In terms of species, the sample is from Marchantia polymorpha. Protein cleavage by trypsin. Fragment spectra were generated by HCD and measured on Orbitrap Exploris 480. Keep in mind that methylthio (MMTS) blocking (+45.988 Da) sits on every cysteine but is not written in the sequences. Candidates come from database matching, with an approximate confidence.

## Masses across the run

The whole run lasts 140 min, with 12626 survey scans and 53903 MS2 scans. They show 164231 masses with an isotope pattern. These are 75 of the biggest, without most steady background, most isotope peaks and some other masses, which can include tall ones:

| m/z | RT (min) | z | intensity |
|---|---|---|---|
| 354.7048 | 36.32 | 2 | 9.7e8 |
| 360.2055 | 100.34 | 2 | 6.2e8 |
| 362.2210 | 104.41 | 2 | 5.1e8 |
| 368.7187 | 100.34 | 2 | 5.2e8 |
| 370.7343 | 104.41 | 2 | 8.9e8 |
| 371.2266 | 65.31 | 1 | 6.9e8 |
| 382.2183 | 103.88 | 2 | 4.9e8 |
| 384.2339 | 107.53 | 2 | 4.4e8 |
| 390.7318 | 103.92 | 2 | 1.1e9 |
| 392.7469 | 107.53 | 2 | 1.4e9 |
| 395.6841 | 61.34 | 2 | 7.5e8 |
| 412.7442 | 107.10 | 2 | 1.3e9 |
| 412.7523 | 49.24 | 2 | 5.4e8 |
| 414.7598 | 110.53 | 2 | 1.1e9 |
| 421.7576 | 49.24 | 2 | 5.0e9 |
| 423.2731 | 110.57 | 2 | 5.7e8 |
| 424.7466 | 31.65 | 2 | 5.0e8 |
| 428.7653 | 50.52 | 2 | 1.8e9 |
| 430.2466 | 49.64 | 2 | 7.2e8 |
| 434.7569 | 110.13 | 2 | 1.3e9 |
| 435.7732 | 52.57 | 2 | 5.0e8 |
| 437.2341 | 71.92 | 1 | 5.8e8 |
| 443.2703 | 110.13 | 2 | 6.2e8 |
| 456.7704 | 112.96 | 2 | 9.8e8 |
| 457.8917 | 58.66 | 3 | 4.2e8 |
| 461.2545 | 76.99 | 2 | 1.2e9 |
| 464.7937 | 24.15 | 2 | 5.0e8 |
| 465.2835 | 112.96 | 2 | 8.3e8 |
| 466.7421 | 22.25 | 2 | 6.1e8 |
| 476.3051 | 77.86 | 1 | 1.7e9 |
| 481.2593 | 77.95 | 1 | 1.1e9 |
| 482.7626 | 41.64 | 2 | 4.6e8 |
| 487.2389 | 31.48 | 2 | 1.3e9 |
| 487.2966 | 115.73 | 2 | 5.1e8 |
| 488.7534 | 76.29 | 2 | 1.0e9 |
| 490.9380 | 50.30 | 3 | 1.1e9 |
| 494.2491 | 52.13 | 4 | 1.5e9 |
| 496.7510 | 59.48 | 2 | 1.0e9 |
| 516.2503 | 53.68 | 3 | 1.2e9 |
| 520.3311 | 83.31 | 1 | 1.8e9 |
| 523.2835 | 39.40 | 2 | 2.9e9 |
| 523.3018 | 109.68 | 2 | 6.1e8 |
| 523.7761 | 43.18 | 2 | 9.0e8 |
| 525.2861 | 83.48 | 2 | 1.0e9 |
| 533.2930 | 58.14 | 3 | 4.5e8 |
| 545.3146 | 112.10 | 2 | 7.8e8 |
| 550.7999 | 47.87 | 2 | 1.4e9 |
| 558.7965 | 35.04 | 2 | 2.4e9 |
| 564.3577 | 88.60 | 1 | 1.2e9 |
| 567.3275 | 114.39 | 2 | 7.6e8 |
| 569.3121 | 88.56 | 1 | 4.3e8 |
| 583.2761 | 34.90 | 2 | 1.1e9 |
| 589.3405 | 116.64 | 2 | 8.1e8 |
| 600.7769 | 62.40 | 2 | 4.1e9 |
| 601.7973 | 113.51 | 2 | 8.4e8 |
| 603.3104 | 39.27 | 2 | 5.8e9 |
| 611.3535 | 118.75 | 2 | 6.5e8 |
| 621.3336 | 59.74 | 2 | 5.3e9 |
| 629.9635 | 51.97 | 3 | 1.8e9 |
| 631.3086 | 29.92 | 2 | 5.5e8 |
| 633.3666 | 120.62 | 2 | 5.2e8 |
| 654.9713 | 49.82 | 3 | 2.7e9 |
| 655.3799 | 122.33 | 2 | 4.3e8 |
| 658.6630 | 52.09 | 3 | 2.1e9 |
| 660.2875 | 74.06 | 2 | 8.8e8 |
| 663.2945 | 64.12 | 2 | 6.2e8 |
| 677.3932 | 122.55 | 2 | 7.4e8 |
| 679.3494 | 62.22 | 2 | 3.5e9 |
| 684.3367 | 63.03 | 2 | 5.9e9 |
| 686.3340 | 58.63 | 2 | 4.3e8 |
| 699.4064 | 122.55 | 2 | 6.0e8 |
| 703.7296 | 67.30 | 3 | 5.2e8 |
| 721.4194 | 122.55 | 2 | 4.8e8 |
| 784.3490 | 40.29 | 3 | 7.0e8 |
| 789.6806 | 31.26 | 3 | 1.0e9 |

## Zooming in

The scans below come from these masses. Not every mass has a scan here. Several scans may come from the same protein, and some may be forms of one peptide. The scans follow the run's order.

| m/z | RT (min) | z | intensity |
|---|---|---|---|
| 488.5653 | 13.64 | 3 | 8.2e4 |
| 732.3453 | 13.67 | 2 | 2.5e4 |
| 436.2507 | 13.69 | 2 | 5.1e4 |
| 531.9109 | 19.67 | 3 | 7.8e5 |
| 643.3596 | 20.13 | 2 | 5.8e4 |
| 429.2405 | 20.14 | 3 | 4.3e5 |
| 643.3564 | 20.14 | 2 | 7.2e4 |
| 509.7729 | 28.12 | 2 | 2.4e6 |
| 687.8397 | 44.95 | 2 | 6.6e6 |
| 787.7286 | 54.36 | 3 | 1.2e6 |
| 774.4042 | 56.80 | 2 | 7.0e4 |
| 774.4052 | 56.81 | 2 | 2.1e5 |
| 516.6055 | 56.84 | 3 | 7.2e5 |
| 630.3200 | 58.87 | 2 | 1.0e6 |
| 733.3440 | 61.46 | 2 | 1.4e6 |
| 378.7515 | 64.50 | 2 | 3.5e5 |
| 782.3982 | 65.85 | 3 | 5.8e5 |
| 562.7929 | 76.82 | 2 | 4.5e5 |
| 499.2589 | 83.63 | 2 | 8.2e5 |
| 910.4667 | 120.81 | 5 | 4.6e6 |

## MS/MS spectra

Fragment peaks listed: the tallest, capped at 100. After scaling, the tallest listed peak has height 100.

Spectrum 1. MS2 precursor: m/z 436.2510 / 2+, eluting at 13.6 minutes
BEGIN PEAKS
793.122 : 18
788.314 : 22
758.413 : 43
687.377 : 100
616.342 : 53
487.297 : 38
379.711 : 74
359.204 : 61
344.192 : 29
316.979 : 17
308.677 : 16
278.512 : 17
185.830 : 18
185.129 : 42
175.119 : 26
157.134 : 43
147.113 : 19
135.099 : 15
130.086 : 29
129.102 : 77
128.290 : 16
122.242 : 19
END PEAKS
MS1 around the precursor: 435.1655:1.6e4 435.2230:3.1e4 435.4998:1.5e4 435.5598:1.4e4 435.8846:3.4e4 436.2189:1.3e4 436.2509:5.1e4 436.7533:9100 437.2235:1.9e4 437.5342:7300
Annotated peaks: 157.134 (a2), 175.119 (y1), 185.129 (b2), 308.677 (y5^2), 344.192 (y6^2), 359.204 (y3), 379.711 (y7^2), 487.297 (y4), 616.342 (y5), 687.377 (y6), 758.413 (y7)
ID: LAAEKPSR
P(correct): 95%
Protein: Seipin (AXG93_2294s1100, A0A176WH19)

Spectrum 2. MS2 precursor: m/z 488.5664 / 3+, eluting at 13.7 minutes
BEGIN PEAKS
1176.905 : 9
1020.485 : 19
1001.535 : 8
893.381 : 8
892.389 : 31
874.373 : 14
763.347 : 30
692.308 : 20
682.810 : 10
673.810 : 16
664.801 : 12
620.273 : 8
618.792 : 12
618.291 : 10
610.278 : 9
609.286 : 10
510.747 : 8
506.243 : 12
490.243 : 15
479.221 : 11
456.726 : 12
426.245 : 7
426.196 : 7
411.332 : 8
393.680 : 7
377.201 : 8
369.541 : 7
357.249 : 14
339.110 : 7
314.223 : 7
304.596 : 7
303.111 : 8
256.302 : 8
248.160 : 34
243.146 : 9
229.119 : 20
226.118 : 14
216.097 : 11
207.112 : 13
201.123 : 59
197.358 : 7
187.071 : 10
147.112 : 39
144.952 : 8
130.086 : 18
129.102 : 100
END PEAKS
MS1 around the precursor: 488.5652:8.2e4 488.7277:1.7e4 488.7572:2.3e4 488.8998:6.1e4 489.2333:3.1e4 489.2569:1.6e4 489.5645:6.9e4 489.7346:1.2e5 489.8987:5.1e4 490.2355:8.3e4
Annotated peaks: 129.102 (y1-H2O), 130.086 (y1-NH3), 147.112 (y1), 187.071 (internal GE), 201.123 (a2), 216.097 (internal TN), 229.119 (b2), 243.146 (internal NK), 248.160 (y2), 377.201 (y3), 426.196 (b4-H2O), 506.243 (y4), 510.747 (y9^2), 609.286 (y11-H2O^2), 618.291 (y11^2), 618.792 (y11^2 isotope), 673.810 (y12-H2O^2), 682.810 (y12^2), 692.308 (y6), 763.347 (y7), 874.373 (y8-H2O), 892.389 (y8), 1020.485 (y9)
ID: VETNKEAGEEETK
P(correct): 99%
Protein: HTH La-type RNA-binding domain-containing protein (Mp_1g04820, A0AAF6ALK2)

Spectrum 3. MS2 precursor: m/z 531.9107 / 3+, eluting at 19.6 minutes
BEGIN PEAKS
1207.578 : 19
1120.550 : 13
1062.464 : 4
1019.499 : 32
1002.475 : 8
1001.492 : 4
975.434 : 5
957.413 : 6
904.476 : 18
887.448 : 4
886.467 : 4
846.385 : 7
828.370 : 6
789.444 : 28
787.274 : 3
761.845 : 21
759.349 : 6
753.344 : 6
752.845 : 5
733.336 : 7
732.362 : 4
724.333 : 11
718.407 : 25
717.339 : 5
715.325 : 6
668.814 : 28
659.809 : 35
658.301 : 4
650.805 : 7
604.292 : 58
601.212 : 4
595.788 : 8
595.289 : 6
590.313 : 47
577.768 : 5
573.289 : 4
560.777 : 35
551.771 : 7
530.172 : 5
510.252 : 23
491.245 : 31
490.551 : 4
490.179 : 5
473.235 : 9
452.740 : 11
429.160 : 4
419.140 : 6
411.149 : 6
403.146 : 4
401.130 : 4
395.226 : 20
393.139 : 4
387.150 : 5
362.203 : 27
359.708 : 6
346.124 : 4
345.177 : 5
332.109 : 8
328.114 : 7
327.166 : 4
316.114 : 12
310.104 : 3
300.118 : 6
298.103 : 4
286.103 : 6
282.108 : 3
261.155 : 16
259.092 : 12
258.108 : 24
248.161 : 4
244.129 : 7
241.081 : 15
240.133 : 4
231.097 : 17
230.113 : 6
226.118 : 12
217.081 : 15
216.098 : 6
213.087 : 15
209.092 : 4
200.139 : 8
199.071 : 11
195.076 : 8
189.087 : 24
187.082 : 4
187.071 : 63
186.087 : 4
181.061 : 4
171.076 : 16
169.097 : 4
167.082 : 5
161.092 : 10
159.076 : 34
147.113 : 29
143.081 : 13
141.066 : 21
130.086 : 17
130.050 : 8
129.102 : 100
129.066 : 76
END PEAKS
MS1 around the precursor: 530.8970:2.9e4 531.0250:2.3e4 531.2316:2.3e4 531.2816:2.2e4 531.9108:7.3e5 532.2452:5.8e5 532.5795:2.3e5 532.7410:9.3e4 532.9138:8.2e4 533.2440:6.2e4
Annotated peaks: 129.066 (b2), 129.102 (y1-H2O), 130.086 (y1-NH3), 147.113 (y1), 159.076 (internal GE-CO), 161.092 (internal ST-CO), 171.076 (internal ST-H2O), 187.071 (internal GE), 189.087 (internal ST), 199.071 (internal ES-H2O), 200.139 (internal AK), 213.087 (internal ET-H2O), 216.098 (internal TN), 217.081 (internal ES), 230.113 (a3), 231.097 (internal ET), 241.081 (internal EE-H2O), 244.129 (y2-NH3), 258.108 (b3), 259.092 (internal EE), 261.155 (y2), 298.103 (internal GEE-H2O), 316.114 (internal GEE), 328.114 (internal EES-H2O), 332.109 (internal TDD), 345.177 (y3-NH3), 346.124 (internal EES), 359.708 (y6^2), 362.203 (y3), 387.150 (b4), 395.226 (y7^2), 403.146 (internal GEES), 419.140 (internal STDD), 452.740 (y8^2), 473.235 (y4-H2O), 491.245 (y4), 510.252 (y9^2), 551.771 (y10-H2O^2), 560.777 (y10^2), 573.289 (y5-NH3), 590.313 (y5), 595.289 (y11-H2O^2), 595.788 (y11-H2O^2 isotope), 604.292 (y11^2), 659.809 (y12-H2O^2), 668.814 (y12^2), 718.407 (y6), 724.333 (y13-H2O^2), 733.336 (y13^2), 752.845 (y14-H2O^2), 753.344 (y14-H2O^2 isotope), 761.845 (y14^2), 787.274 (b8-H2O), 789.444 (y7), 886.467 (y8-H2O), 887.448 (y8-NH3), 904.476 (y8), 1001.492 (y9-H2O), 1002.475 (y9-NH3), 1019.499 (y9), 1120.550 (y10), 1207.578 (y11)
ID: AGEESTDDAKVETNK
P(correct): 99%
Protein: HTH La-type RNA-binding domain-containing protein (Mp_1g04820, A0AAF6ALK2)

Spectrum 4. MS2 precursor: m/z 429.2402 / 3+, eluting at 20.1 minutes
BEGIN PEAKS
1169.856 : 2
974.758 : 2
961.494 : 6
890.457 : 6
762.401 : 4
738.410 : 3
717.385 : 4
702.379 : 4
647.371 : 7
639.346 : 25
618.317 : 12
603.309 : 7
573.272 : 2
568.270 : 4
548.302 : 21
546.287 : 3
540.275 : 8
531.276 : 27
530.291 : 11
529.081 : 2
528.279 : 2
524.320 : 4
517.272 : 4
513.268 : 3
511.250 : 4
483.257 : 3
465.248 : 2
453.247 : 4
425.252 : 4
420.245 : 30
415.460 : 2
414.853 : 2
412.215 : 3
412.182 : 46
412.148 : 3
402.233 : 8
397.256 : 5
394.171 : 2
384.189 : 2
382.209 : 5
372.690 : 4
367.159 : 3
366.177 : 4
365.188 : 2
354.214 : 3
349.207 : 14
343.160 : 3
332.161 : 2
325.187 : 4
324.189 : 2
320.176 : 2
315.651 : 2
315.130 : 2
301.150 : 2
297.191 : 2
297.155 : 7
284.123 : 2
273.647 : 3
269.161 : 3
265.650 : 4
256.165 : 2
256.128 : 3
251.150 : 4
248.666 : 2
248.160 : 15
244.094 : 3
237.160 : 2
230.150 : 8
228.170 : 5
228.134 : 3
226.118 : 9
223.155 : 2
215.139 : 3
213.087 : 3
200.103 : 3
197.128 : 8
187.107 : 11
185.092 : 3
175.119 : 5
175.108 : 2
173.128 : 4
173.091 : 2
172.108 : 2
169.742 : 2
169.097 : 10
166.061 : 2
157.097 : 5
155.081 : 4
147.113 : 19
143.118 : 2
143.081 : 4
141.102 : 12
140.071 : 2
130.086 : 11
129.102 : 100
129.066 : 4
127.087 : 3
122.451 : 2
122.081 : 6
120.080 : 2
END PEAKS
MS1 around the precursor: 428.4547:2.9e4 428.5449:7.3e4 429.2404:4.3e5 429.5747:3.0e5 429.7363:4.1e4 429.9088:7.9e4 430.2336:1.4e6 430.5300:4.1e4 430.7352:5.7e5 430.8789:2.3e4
Annotated peaks: 129.102 (y1-H2O), 130.086 (y1-NH3), 147.113 (y1), 175.108 (y3^2), 200.103 (internal AGA), 226.118 (internal PAG), 228.170 (b2), 230.150 (y2-H2O), 244.094 (internal GAD), 248.160 (y2), 265.650 (y5-H2O^2), 297.155 (internal PAGA), 297.191 (internal KPA), 301.150 (internal QAT), 315.130 (internal AGAD), 320.176 (b7^2), 324.189 (y6^2), 343.160 (internal DVQ), 349.207 (y3), 354.214 (internal KPAG), 402.233 (y4-H2O), 412.182 (internal PAGAD), 420.245 (y4), 511.250 (internal PAGADV), 524.320 (b6), 530.291 (y5-H2O), 531.276 (y5-NH3), 548.302 (y5), 639.346 (b7), 647.371 (y6), 738.410 (b8), 762.401 (y7), 890.457 (y9), 961.494 (y10)
ID: VKPAGADVQATTK
P(correct): 99%
Protein: YbaK/aminoacyl-tRNA synthetase-associated domain-containing protein (Mp_5g24570, A0AAF6BLW0)

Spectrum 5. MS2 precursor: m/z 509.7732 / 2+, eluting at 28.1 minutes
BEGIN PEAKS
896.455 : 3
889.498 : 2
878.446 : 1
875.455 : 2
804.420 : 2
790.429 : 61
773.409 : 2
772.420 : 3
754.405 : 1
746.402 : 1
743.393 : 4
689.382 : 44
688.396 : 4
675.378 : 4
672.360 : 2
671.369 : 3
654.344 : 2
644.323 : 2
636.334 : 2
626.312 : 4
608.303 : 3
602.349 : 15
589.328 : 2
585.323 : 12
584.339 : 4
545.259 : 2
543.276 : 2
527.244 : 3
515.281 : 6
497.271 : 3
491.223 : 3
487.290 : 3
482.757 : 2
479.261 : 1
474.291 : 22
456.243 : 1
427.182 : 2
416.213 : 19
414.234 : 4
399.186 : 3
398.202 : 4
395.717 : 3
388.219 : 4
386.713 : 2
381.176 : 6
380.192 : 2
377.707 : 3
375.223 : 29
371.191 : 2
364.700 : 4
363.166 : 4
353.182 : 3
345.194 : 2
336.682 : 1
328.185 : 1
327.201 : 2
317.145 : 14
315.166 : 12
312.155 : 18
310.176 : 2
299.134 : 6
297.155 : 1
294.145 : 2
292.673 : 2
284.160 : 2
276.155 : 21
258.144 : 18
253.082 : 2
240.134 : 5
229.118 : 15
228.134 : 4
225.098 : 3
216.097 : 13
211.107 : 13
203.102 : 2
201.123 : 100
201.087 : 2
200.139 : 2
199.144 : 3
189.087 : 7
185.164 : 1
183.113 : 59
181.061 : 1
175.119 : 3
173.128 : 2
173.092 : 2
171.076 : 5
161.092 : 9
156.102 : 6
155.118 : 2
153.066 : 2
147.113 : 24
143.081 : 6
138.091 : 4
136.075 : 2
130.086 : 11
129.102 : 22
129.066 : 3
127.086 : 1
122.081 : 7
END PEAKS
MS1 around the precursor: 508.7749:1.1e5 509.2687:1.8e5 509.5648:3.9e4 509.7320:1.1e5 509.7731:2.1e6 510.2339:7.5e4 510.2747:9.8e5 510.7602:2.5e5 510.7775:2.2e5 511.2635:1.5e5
Annotated peaks: 129.102 (y1-H2O), 130.086 (y1-NH3), 147.113 (y1), 161.092 (internal TS-CO), 171.076 (internal TS-H2O), 189.087 (internal TS), 199.144 (internal VV), 200.139 (internal QV-CO), 201.123 (a2), 211.107 (b2-H2O), 216.097 (internal SQ), 228.134 (internal QV), 229.118 (b2), 258.144 (y2-H2O), 276.155 (y2), 292.673 (y5-H2O^2), 297.155 (internal SQV-H2O), 299.134 (internal TSQ-H2O), 310.176 (internal VVE-H2O), 312.155 (b3-H2O), 315.166 (internal SQV), 317.145 (internal TSQ), 327.201 (internal QVV), 328.185 (internal VVE), 336.682 (y6-NH3^2), 345.194 (y6^2), 375.223 (y3), 386.713 (y7-H2O^2), 395.717 (y7^2), 399.186 (b4-H2O), 414.234 (internal SQVV), 416.213 (internal VTSQ), 456.243 (internal QVVE), 474.291 (y4), 527.244 (b5-H2O), 545.259 (b5), 584.339 (y5-H2O), 585.323 (y5-NH3), 602.349 (y5), 626.312 (b6-H2O), 644.323 (b6), 671.369 (y6-H2O), 672.360 (y6-NH3), 689.382 (y6), 743.393 (b7), 772.420 (y7-H2O), 773.409 (y7-NH3), 790.429 (y7), 889.498 (y8)
ID: EVTSQVVEK
P(correct): 99%
Protein: YbaK/aminoacyl-tRNA synthetase-associated domain-containing protein (Mp_5g24570, A0AAF6BLW0)

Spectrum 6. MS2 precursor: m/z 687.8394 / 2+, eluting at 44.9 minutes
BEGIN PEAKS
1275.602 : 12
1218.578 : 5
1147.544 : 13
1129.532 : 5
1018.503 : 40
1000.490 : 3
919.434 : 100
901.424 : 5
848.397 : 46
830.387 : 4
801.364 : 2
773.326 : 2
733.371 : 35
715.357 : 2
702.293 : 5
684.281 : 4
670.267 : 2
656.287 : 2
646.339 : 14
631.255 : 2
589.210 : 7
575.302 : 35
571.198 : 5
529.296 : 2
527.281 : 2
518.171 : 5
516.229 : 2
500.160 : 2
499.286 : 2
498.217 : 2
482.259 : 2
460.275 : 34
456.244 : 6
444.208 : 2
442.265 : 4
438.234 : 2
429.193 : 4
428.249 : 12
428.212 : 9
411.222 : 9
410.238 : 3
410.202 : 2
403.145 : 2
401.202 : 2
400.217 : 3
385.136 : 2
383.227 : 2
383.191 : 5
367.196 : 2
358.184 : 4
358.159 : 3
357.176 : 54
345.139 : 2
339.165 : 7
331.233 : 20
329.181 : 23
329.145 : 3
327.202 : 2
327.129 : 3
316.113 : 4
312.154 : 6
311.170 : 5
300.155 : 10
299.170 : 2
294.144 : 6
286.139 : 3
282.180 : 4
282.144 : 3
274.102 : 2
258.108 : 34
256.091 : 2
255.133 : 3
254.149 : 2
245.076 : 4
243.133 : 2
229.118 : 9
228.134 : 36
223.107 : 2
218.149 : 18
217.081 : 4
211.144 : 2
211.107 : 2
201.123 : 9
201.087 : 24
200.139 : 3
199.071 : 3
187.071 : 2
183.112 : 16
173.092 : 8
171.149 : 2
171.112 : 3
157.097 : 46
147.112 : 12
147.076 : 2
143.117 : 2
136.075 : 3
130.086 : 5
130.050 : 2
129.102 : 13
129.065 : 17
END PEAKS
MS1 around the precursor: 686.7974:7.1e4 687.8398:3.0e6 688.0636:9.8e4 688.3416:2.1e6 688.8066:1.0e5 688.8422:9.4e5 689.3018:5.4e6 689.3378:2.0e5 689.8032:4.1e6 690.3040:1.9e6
Annotated peaks: -
ID: not identified

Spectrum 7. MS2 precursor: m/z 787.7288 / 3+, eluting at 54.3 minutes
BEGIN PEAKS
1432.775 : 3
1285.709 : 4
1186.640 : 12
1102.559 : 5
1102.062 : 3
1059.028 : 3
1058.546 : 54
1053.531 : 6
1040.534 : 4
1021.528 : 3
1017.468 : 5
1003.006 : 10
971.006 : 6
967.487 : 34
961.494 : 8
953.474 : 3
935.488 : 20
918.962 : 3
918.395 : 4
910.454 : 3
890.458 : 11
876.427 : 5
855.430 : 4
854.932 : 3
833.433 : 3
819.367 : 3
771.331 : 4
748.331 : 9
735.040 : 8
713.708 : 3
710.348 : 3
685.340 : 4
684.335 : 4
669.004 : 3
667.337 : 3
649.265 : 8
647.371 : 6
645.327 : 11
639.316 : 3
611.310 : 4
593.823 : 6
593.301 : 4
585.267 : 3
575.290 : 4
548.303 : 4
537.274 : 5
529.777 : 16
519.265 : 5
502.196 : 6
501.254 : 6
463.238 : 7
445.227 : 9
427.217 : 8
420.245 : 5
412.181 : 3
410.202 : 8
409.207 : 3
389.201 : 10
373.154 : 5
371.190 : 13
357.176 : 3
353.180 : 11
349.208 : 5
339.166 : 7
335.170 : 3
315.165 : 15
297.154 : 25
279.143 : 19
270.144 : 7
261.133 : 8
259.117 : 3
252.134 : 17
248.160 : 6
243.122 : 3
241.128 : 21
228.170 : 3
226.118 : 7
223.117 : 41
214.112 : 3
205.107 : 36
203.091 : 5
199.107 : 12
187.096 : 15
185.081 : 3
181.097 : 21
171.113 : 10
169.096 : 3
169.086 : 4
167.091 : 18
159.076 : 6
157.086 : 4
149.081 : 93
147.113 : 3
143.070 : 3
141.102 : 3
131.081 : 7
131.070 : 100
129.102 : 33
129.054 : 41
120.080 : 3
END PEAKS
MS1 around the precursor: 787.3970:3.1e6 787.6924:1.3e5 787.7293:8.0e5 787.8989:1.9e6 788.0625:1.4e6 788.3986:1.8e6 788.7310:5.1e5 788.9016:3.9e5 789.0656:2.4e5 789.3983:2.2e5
Compared with scan 4, this peptide measures about 1075.47 Da heavier. The peaks in common include that scan's y1, y2, y3, y4, y5, y6, y9 and y10.
Annotated peaks: 120.080 (immonium F), 129.102 (y1-H2O), 131.081 (a2), 147.113 (y1), 159.076 (b2), 226.118 (internal PAG), 248.160 (y2), 252.134 (internal PTA-H2O), 270.144 (internal PTA), 297.154 (internal APQ), 339.166 (b4-H2O), 349.208 (y3), 357.176 (b4), 373.154 (internal PQM[Oxidation]), 410.202 (b5-H2O), 412.181 (internal PAGAD), 420.245 (y4), 502.196 (internal PQM[Oxidation]E), 529.777 (y11^2), 548.303 (y5), 593.823 (y12^2), 647.371 (y6), 649.265 (internal PQM[Oxidation]EF), 735.040 (y21^3), 748.331 (internal PQM[Oxidation]EFV), 833.433 (y8), 854.932 (y16^2), 855.430 (y16^2 isotope), 890.458 (y9), 910.454 (y17-NH3^2), 918.962 (y17^2), 935.488 (y18-CH4SO^2), 961.494 (y10), 967.487 (y18^2), 971.006 (y19-CH4SO^2), 1003.006 (y19^2), 1021.528 (y20-CH4SO^2), 1040.534 (y11-H2O), 1053.531 (y20^2), 1058.546 (y11), 1102.062 (y21^2), 1102.559 (y21^2 isotope), 1186.640 (y12), 1285.709 (y13), 1432.775 (y14)
ID: ASPTAPQM[Oxidation]EFVKPAGADVQATTK
P(correct): 99%
Protein: YbaK/aminoacyl-tRNA synthetase-associated domain-containing protein (Mp_5g24570, A0AAF6BLW0)

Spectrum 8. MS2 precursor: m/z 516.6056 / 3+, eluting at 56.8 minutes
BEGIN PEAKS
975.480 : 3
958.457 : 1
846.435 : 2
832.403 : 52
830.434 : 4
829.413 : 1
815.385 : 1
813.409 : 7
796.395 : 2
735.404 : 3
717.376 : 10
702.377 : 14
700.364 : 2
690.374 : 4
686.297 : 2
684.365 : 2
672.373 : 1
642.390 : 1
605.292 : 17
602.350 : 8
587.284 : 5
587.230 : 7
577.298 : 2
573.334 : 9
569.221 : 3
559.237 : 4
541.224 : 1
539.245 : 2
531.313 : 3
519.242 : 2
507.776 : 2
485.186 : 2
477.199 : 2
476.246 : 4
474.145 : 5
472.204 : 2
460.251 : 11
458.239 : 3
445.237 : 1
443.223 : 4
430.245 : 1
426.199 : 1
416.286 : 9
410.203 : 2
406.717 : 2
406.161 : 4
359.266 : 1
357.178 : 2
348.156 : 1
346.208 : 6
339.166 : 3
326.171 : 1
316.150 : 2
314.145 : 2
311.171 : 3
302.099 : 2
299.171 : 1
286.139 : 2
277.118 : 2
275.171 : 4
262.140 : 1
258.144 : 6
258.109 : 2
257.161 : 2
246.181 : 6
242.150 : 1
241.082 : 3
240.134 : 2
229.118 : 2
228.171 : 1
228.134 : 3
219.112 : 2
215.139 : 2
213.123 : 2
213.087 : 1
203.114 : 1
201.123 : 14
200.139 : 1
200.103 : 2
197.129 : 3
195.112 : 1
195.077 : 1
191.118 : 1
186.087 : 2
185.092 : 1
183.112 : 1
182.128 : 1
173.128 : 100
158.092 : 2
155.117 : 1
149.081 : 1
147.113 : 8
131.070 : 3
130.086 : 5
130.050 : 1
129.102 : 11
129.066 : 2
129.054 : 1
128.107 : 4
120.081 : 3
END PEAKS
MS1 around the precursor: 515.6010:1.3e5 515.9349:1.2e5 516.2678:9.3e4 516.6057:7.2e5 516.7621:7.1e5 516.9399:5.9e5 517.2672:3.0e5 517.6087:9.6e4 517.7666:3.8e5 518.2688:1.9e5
Annotated peaks: 120.081 (immonium F), 129.102 (y1-H2O), 130.086 (y1-NH3), 147.113 (y1), 182.128 (b2-H2O), 183.112 (b2-NH3), 200.139 (b2), 257.161 (y2-H2O), 258.144 (y2-NH3), 275.171 (y2), 299.171 (internal INA), 314.145 (internal NAQ), 339.166 (internal EIN-H2O), 346.208 (y3), 348.156 (internal AFE), 357.178 (internal EIN), 406.161 (internal FEE), 406.717 (y7-H2O^2), 443.223 (y4-NH3), 458.239 (b4-H2O), 460.251 (y4), 476.246 (b4), 477.199 (internal AFEE), 519.242 (internal FEEL), 573.334 (y5), 577.298 (a5), 587.284 (b5-H2O), 605.292 (b5), 684.365 (y6-H2O), 700.364 (b6-H2O), 702.377 (y6), 813.409 (y7-NH3), 829.413 (b7-NH3), 830.434 (y7), 846.435 (b7), 958.457 (b8-NH3), 975.480 (b8)
ID: KAFEELQEINAQK
P(correct): 99%
Protein: HTH La-type RNA-binding domain-containing protein (Mp_1g04820, A0AAF6ALK2)
Further peaks fit a co-eluting peptide: SIDDADGLVK, charge 2, m/z 516.76; its peaks: 201.123 (b2), 246.181 (y2), 316.150 (b3), 359.266 (y3), 416.286 (y4), 531.313 (y5), 602.350 (y6), 717.376 (y7), 832.403 (y8)

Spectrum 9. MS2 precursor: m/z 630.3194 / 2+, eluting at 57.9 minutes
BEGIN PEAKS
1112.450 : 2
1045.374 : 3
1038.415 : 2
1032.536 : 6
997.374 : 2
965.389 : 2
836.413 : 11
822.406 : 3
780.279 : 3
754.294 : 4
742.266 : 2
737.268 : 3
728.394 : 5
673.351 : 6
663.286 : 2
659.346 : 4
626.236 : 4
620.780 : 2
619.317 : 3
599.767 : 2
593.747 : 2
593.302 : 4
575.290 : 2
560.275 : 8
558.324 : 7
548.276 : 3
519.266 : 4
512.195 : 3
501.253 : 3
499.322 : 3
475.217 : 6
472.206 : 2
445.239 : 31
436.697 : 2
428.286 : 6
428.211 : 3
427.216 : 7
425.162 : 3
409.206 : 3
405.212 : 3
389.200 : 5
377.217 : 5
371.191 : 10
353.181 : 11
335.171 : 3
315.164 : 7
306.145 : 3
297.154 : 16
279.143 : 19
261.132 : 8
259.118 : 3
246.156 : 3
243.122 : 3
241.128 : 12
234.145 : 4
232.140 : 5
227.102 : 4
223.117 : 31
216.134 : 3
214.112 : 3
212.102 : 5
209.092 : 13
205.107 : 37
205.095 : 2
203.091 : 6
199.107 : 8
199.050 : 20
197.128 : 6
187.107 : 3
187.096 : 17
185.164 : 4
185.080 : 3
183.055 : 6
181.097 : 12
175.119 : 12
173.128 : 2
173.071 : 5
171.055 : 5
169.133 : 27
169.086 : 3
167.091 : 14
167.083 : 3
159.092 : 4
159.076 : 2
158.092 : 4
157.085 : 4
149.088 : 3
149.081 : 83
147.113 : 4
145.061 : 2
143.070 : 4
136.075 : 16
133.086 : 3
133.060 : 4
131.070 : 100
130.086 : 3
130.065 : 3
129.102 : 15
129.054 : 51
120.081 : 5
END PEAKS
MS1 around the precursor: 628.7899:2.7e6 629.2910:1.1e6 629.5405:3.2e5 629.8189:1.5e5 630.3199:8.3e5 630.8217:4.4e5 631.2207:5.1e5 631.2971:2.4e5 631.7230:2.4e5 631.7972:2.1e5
Annotated peaks: 129.102 (y1-H2O), 130.086 (y1-NH3), 136.075 (immonium Y), 147.113 (y1), 199.107 (a2), 209.092 (b2-H2O), 216.134 (y2-H2O), 227.102 (b2), 234.145 (y2), 306.145 (b3-H2O), 405.212 (b4-H2O), 428.211 (y4-NH3), 445.239 (y4), 558.324 (y5), 673.351 (y6), 836.413 (y7), 1032.536 (y9)
ID: EPPVYDIPNSK as its M+1 isotope
P(correct): 90%
Protein: Late embryogenesis abundant protein LEA-2 subgroup domain-containing protein (AXG93_312s1020, A0A176W7G9)

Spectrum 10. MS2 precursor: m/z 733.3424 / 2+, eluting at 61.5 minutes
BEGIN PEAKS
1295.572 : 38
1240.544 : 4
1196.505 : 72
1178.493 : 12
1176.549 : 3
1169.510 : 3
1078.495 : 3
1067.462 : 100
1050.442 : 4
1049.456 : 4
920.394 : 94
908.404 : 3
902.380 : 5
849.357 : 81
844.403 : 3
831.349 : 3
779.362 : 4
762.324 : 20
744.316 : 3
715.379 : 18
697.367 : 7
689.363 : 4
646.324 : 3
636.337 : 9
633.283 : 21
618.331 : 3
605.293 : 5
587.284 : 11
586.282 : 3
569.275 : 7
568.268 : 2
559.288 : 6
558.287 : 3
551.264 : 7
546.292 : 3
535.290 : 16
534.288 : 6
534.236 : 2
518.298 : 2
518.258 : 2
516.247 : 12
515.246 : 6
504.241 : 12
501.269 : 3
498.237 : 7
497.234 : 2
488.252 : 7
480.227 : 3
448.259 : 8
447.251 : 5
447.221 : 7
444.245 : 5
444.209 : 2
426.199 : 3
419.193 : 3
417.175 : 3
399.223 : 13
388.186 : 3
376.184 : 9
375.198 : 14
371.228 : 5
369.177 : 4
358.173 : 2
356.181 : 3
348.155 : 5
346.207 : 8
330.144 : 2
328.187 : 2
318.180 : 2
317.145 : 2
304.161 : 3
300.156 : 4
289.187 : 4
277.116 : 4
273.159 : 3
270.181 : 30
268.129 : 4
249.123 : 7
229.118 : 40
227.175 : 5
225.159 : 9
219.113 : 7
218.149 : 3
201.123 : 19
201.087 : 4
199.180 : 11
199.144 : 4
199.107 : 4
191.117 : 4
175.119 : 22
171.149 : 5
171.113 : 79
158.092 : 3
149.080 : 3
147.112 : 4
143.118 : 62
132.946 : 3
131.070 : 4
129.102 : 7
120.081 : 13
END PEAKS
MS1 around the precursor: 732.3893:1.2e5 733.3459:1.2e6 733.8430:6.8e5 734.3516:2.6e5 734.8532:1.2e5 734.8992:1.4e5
Annotated peaks: 120.081 (immonium F), 143.118 (a2), 158.092 (y1-NH3), 171.113 (b2), 171.149 (internal VV-CO), 175.119 (y1), 191.117 (internal FA-CO), 199.144 (internal VV), 201.087 (internal EA), 201.123 (internal VE-CO), 219.113 (internal FA), 229.118 (internal VE), 249.123 (internal EF-CO), 270.181 (b3), 277.116 (internal EF), 304.161 (y2), 328.187 (internal VVE), 330.144 (internal EFA-H2O), 348.155 (internal EFA), 358.173 (y3-NH3), 371.228 (a4), 375.198 (y3), 376.184 (internal VEF), 399.223 (b4), 447.221 (internal VEFA), 504.241 (y4), 518.298 (a5), 534.236 (y9^2), 546.292 (b5), 633.283 (y5), 744.316 (y6-H2O), 762.324 (y6), 831.349 (y7-H2O), 849.357 (y7), 902.380 (y8-H2O), 920.394 (y8), 1049.456 (y9-H2O), 1050.442 (y9-NH3), 1067.462 (y9), 1178.493 (y10-H2O), 1196.505 (y10), 1295.572 (y11)
ID: AVVEFASEEEAER
P(correct): 99%
Protein: HTH La-type RNA-binding domain-containing protein (Mp_1g04820, A0AAF6ALK2)

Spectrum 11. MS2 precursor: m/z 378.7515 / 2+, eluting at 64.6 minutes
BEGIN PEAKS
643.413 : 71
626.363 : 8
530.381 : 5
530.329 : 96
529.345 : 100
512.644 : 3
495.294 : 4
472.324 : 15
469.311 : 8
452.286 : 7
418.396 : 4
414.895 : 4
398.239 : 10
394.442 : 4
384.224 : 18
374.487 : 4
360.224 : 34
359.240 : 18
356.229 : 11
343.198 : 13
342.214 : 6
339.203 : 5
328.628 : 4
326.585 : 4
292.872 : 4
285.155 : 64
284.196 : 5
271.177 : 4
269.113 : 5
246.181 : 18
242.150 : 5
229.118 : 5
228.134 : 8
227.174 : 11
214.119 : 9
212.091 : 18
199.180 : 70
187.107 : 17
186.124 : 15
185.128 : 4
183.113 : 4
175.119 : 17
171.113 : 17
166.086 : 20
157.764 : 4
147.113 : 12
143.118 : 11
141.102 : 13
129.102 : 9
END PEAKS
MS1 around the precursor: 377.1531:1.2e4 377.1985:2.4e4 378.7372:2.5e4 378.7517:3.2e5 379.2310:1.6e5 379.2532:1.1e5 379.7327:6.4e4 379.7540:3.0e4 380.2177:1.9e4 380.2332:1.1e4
Annotated peaks: 129.102 (y1-H2O), 147.113 (y1), 199.180 (a2), 227.174 (b2), 246.181 (y2), 284.196 (b3), 285.155 (internal GIN), 342.214 (y3-H2O), 343.198 (y3-NH3), 360.224 (y3), 384.224 (internal GINV), 398.239 (internal LGIN), 530.329 (y5), 643.413 (y6)
ID: ILGINVK
P(correct): 90%
Protein: Late embryogenesis abundant protein LEA-2 subgroup domain-containing protein (AXG93_312s1020, A0A176W7G9)

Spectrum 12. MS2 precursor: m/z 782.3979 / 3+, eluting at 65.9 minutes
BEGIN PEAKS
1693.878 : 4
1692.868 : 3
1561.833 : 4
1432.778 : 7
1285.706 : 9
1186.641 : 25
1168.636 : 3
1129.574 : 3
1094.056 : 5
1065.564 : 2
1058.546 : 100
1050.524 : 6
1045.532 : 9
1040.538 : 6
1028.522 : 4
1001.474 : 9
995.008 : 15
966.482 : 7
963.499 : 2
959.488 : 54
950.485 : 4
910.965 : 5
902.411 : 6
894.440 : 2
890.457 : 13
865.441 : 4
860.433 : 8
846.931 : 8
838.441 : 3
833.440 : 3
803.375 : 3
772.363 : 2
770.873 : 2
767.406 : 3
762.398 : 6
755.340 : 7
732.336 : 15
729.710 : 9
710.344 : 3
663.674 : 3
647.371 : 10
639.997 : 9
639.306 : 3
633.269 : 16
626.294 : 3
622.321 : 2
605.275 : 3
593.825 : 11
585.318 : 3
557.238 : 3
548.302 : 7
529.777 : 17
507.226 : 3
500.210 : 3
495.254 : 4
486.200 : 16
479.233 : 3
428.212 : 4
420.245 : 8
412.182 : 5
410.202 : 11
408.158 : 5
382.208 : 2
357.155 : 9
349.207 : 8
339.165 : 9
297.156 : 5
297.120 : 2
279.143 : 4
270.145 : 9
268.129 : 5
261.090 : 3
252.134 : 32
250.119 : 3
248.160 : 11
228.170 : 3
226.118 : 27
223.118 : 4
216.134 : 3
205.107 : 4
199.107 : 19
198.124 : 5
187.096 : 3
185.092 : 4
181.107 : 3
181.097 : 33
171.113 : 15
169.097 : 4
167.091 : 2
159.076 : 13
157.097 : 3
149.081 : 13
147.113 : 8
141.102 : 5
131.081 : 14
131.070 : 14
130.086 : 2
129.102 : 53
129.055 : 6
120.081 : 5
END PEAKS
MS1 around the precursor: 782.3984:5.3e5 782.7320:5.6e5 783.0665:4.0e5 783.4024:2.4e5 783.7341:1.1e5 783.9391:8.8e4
Relative to scan 7, this peptide measures about 15.99 Da lighter. The peaks in common include scan 7's y8, y9, y11, y11^2, y12, y12^2, y13 and y14. Shifted by that mass, divided by the ion's charge: that scan's y16^2 to 846.931, y17^2 to 910.965, y18^2 to 959.488, y19^2 to 995.008, y20^2 to 1045.532.
Annotated peaks: 120.081 (immonium F), 129.102 (y1-H2O), 130.086 (y1-NH3), 131.081 (a2), 141.102 (internal AP-CO), 147.113 (y1), 157.097 (internal SP-CO), 159.076 (b2), 169.097 (internal AP), 171.113 (internal PT-CO), 181.097 (internal PT-H2O), 185.092 (internal SP), 198.124 (internal PQ-CO), 199.107 (internal PT), 226.118 (internal PQ), 228.170 (internal VK), 248.160 (y2), 252.134 (internal PTA-H2O), 261.090 (internal ME), 270.145 (internal PTA), 297.156 (internal APQ), 339.165 (b4-H2O), 349.207 (y3), 408.158 (internal MEF), 410.202 (b5-H2O), 412.182 (internal PAGAD), 420.245 (y4), 428.212 (b5), 486.200 (internal PQME), 495.254 (internal PTAPQ), 507.226 (internal MEFV), 529.777 (y11^2), 548.302 (y5), 593.825 (y12^2), 626.294 (internal PTAPQM), 633.269 (internal PQMEF), 647.371 (y6), 729.710 (y21^3), 732.336 (internal PQMEFV), 762.398 (y7), 833.440 (y8), 846.931 (y16^2), 890.457 (y9), 910.965 (y17^2), 950.485 (y18-H2O^2), 959.488 (y18^2), 995.008 (y19^2), 1040.538 (y11-H2O), 1045.532 (y20^2), 1058.546 (y11), 1094.056 (y21^2), 1168.636 (y12-H2O), 1186.641 (y12), 1285.706 (y13), 1432.778 (y14), 1561.833 (y15), 1692.868 (y16), 1693.878 (y16 isotope)
ID: ASPTAPQMEFVKPAGADVQATTK
P(correct): 99%
Protein: YbaK/aminoacyl-tRNA synthetase-associated domain-containing protein (Mp_5g24570, A0AAF6BLW0)

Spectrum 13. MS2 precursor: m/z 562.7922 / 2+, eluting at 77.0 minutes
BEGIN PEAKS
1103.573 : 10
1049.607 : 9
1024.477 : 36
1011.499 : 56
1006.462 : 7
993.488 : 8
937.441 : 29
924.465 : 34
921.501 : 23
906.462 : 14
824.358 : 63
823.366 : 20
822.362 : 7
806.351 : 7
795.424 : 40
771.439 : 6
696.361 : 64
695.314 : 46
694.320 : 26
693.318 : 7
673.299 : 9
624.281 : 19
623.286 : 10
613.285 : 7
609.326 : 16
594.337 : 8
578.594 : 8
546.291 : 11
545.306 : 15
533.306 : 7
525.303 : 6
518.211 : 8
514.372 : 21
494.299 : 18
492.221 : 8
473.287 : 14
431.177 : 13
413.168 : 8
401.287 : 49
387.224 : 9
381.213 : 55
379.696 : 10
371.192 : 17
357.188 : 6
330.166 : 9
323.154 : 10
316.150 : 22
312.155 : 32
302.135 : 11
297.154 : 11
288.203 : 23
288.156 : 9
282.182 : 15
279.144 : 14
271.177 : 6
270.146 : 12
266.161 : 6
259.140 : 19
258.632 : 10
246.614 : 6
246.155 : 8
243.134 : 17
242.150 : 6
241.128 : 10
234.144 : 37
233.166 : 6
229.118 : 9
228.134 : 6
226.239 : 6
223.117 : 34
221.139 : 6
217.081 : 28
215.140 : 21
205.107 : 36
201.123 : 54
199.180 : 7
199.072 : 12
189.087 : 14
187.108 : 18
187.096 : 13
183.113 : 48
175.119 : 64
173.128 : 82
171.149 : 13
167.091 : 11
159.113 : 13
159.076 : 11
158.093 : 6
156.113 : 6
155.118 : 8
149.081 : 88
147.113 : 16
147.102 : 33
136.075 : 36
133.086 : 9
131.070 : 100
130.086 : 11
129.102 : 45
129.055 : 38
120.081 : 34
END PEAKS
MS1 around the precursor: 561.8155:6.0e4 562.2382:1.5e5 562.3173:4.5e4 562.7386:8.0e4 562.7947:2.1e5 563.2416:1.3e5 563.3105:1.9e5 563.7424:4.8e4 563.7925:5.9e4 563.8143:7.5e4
Annotated peaks: 120.081 (immonium F), 129.102 (y1-H2O), 130.086 (y1-NH3), 147.113 (y1), 173.128 (a2), 183.113 (b2-H2O), 201.123 (b2), 234.144 (y2), 302.135 (internal VSD), 312.155 (b3-H2O), 316.150 (internal SEV), 330.166 (b3), 381.213 (y3), 431.177 (internal EVSD), 494.299 (y4), 609.326 (y5), 613.285 (b6-H2O), 696.361 (y6), 795.424 (y7), 906.462 (y8-H2O), 924.465 (y8), 993.488 (y9-H2O), 1011.499 (y9)
ID: LSEVSDIFSK
P(correct): 99%
Protein: TsaA-like domain-containing protein (AXG93_2402s1090, A0A176VUL0)

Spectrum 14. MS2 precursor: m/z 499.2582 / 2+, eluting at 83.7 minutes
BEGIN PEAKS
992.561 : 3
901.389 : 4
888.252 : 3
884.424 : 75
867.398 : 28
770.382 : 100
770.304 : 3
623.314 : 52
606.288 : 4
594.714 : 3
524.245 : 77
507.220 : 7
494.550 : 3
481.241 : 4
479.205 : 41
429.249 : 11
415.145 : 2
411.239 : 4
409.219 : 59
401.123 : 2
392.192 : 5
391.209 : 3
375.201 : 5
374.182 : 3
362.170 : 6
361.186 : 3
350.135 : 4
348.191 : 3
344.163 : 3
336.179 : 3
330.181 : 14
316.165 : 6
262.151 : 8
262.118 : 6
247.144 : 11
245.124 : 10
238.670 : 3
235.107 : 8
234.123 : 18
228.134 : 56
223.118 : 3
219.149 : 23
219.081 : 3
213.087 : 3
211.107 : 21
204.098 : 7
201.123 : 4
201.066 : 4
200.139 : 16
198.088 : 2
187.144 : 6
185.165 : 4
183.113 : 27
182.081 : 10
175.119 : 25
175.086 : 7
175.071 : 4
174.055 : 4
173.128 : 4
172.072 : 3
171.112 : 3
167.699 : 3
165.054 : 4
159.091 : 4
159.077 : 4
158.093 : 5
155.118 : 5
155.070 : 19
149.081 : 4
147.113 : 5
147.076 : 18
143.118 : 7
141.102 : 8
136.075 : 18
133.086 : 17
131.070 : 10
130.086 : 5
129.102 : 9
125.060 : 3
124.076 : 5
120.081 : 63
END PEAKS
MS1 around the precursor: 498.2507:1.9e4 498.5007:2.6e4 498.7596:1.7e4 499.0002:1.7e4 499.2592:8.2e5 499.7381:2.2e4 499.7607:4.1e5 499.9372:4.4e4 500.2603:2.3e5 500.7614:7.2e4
Annotated peaks: 120.081 (immonium F), 158.093 (y1-NH3), 175.119 (y1), 200.139 (a2), 211.107 (b2-NH3), 219.149 (internal FV-CO), 228.134 (b2), 234.123 (internal NF-CO), 235.107 (internal FS), 245.124 (y2-NH3), 247.144 (internal FV), 262.118 (internal NF), 262.151 (y2), 350.135 (internal DFS), 361.186 (internal NFV), 362.170 (internal FVD), 375.201 (b3), 391.209 (y3-H2O), 392.192 (y3-NH3), 409.219 (y3), 507.220 (y4-NH3), 524.245 (y4), 606.288 (y5-NH3), 623.314 (y5), 770.382 (y6), 867.398 (y7-NH3), 884.424 (y7)
ID: INFVDFSR
P(correct): 99%
Protein: HTH La-type RNA-binding domain-containing protein (Mp_1g04820, A0AAF6ALK2)

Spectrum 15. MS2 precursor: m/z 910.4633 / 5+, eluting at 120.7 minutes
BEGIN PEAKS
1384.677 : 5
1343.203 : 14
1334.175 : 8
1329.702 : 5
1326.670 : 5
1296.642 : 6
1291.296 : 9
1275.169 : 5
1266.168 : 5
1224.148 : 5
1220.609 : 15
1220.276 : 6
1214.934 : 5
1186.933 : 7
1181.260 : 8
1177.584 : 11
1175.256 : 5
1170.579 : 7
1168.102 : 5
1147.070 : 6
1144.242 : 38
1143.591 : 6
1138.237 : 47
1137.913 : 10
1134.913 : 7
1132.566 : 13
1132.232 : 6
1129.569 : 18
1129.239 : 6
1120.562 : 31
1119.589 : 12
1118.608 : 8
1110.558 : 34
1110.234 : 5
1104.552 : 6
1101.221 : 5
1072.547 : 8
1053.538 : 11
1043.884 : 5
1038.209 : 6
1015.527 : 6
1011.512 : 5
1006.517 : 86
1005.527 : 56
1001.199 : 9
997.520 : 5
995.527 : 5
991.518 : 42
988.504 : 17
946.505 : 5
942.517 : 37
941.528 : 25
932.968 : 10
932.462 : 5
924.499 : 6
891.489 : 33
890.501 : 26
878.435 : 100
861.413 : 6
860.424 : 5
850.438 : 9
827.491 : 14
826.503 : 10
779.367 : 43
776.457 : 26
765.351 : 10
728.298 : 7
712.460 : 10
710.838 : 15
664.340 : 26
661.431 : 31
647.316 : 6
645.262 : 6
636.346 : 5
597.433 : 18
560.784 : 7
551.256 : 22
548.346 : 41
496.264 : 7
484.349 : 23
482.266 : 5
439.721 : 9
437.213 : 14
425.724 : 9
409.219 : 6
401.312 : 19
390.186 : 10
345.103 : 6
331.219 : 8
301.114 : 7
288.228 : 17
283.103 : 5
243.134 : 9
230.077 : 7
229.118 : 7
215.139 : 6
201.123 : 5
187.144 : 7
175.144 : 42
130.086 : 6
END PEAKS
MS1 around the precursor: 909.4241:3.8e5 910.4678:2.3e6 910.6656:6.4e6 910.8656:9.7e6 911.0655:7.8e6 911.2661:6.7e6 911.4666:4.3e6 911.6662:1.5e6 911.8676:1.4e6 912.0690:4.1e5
Annotated peaks: -
ID: no peptide assigned

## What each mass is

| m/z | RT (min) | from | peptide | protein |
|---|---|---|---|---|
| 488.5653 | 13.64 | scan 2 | VETNKEAGEEETK | HTH La-type RNA-binding domain-containing protein (A0AAF6ALK2) |
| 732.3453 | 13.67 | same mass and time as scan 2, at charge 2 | VETNKEAGEEETK | HTH La-type RNA-binding domain-containing protein (A0AAF6ALK2) |
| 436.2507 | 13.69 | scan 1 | LAAEKPSR | Seipin (A0A176WH19) |
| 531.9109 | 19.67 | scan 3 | AGEESTDDAKVETNK | HTH La-type RNA-binding domain-containing protein (A0AAF6ALK2) |
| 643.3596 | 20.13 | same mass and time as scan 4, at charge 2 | VKPAGADVQATTK | YbaK/aminoacyl-tRNA synthetase-associated domain-containing protein (A0AAF6BLW0) |
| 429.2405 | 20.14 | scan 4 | VKPAGADVQATTK | YbaK/aminoacyl-tRNA synthetase-associated domain-containing protein (A0AAF6BLW0) |
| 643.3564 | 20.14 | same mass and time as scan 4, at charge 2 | VKPAGADVQATTK | YbaK/aminoacyl-tRNA synthetase-associated domain-containing protein (A0AAF6BLW0) |
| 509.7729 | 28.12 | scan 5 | EVTSQVVEK | YbaK/aminoacyl-tRNA synthetase-associated domain-containing protein (A0AAF6BLW0) |
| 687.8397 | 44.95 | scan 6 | unlabelled | - |
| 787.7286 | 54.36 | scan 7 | ASPTAPQM[Oxidation]EFVKPAGADVQATTK | YbaK/aminoacyl-tRNA synthetase-associated domain-containing protein (A0AAF6BLW0) |
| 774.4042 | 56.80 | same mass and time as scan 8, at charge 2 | KAFEELQEINAQK | HTH La-type RNA-binding domain-containing protein (A0AAF6ALK2) |
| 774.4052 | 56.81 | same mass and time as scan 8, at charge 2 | KAFEELQEINAQK | HTH La-type RNA-binding domain-containing protein (A0AAF6ALK2) |
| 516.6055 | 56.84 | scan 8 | KAFEELQEINAQK | HTH La-type RNA-binding domain-containing protein (A0AAF6ALK2) |
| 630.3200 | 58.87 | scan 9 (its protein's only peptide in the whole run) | EPPVYDIPNSK as its M+1 isotope | Late embryogenesis abundant protein LEA-2 subgroup domain-containing protein (A0A176W7G9) (rests on one peptide) |
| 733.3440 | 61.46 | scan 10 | AVVEFASEEEAER | HTH La-type RNA-binding domain-containing protein (A0AAF6ALK2) |
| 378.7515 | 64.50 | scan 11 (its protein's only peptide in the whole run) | ILGINVK | Late embryogenesis abundant protein LEA-2 subgroup domain-containing protein (A0A176W7G9) (rests on one peptide) |
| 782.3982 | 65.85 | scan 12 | ASPTAPQMEFVKPAGADVQATTK | YbaK/aminoacyl-tRNA synthetase-associated domain-containing protein (A0AAF6BLW0) |
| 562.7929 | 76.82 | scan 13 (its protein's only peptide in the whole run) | LSEVSDIFSK | TsaA-like domain-containing protein (A0A176VUL0) (rests on one peptide) |
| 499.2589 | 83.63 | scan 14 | INFVDFSR | HTH La-type RNA-binding domain-containing protein (A0AAF6ALK2) |
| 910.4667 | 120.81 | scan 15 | unlabelled | - |

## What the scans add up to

- Scans 2, 3, 8, 10 and 14: 5 peptides of HTH La-type RNA-binding domain-containing protein (Mp_1g04820, A0AAF6ALK2). These scans cover residues 160-172, 191-203, 241-263 and 288-295 of its 422 residues.
- Scans 4, 5, 7 and 12: 3 peptides of YbaK/aminoacyl-tRNA synthetase-associated domain-containing protein (Mp_5g24570, A0AAF6BLW0). These scans cover residues 230-252 and 265-273 of its 326 residues.
- Scans 9 and 11: 2 peptides of Late embryogenesis abundant protein LEA-2 subgroup domain-containing protein (AXG93_312s1020, A0A176W7G9). These scans cover residues 227-237 and 420-426 of its 458 residues.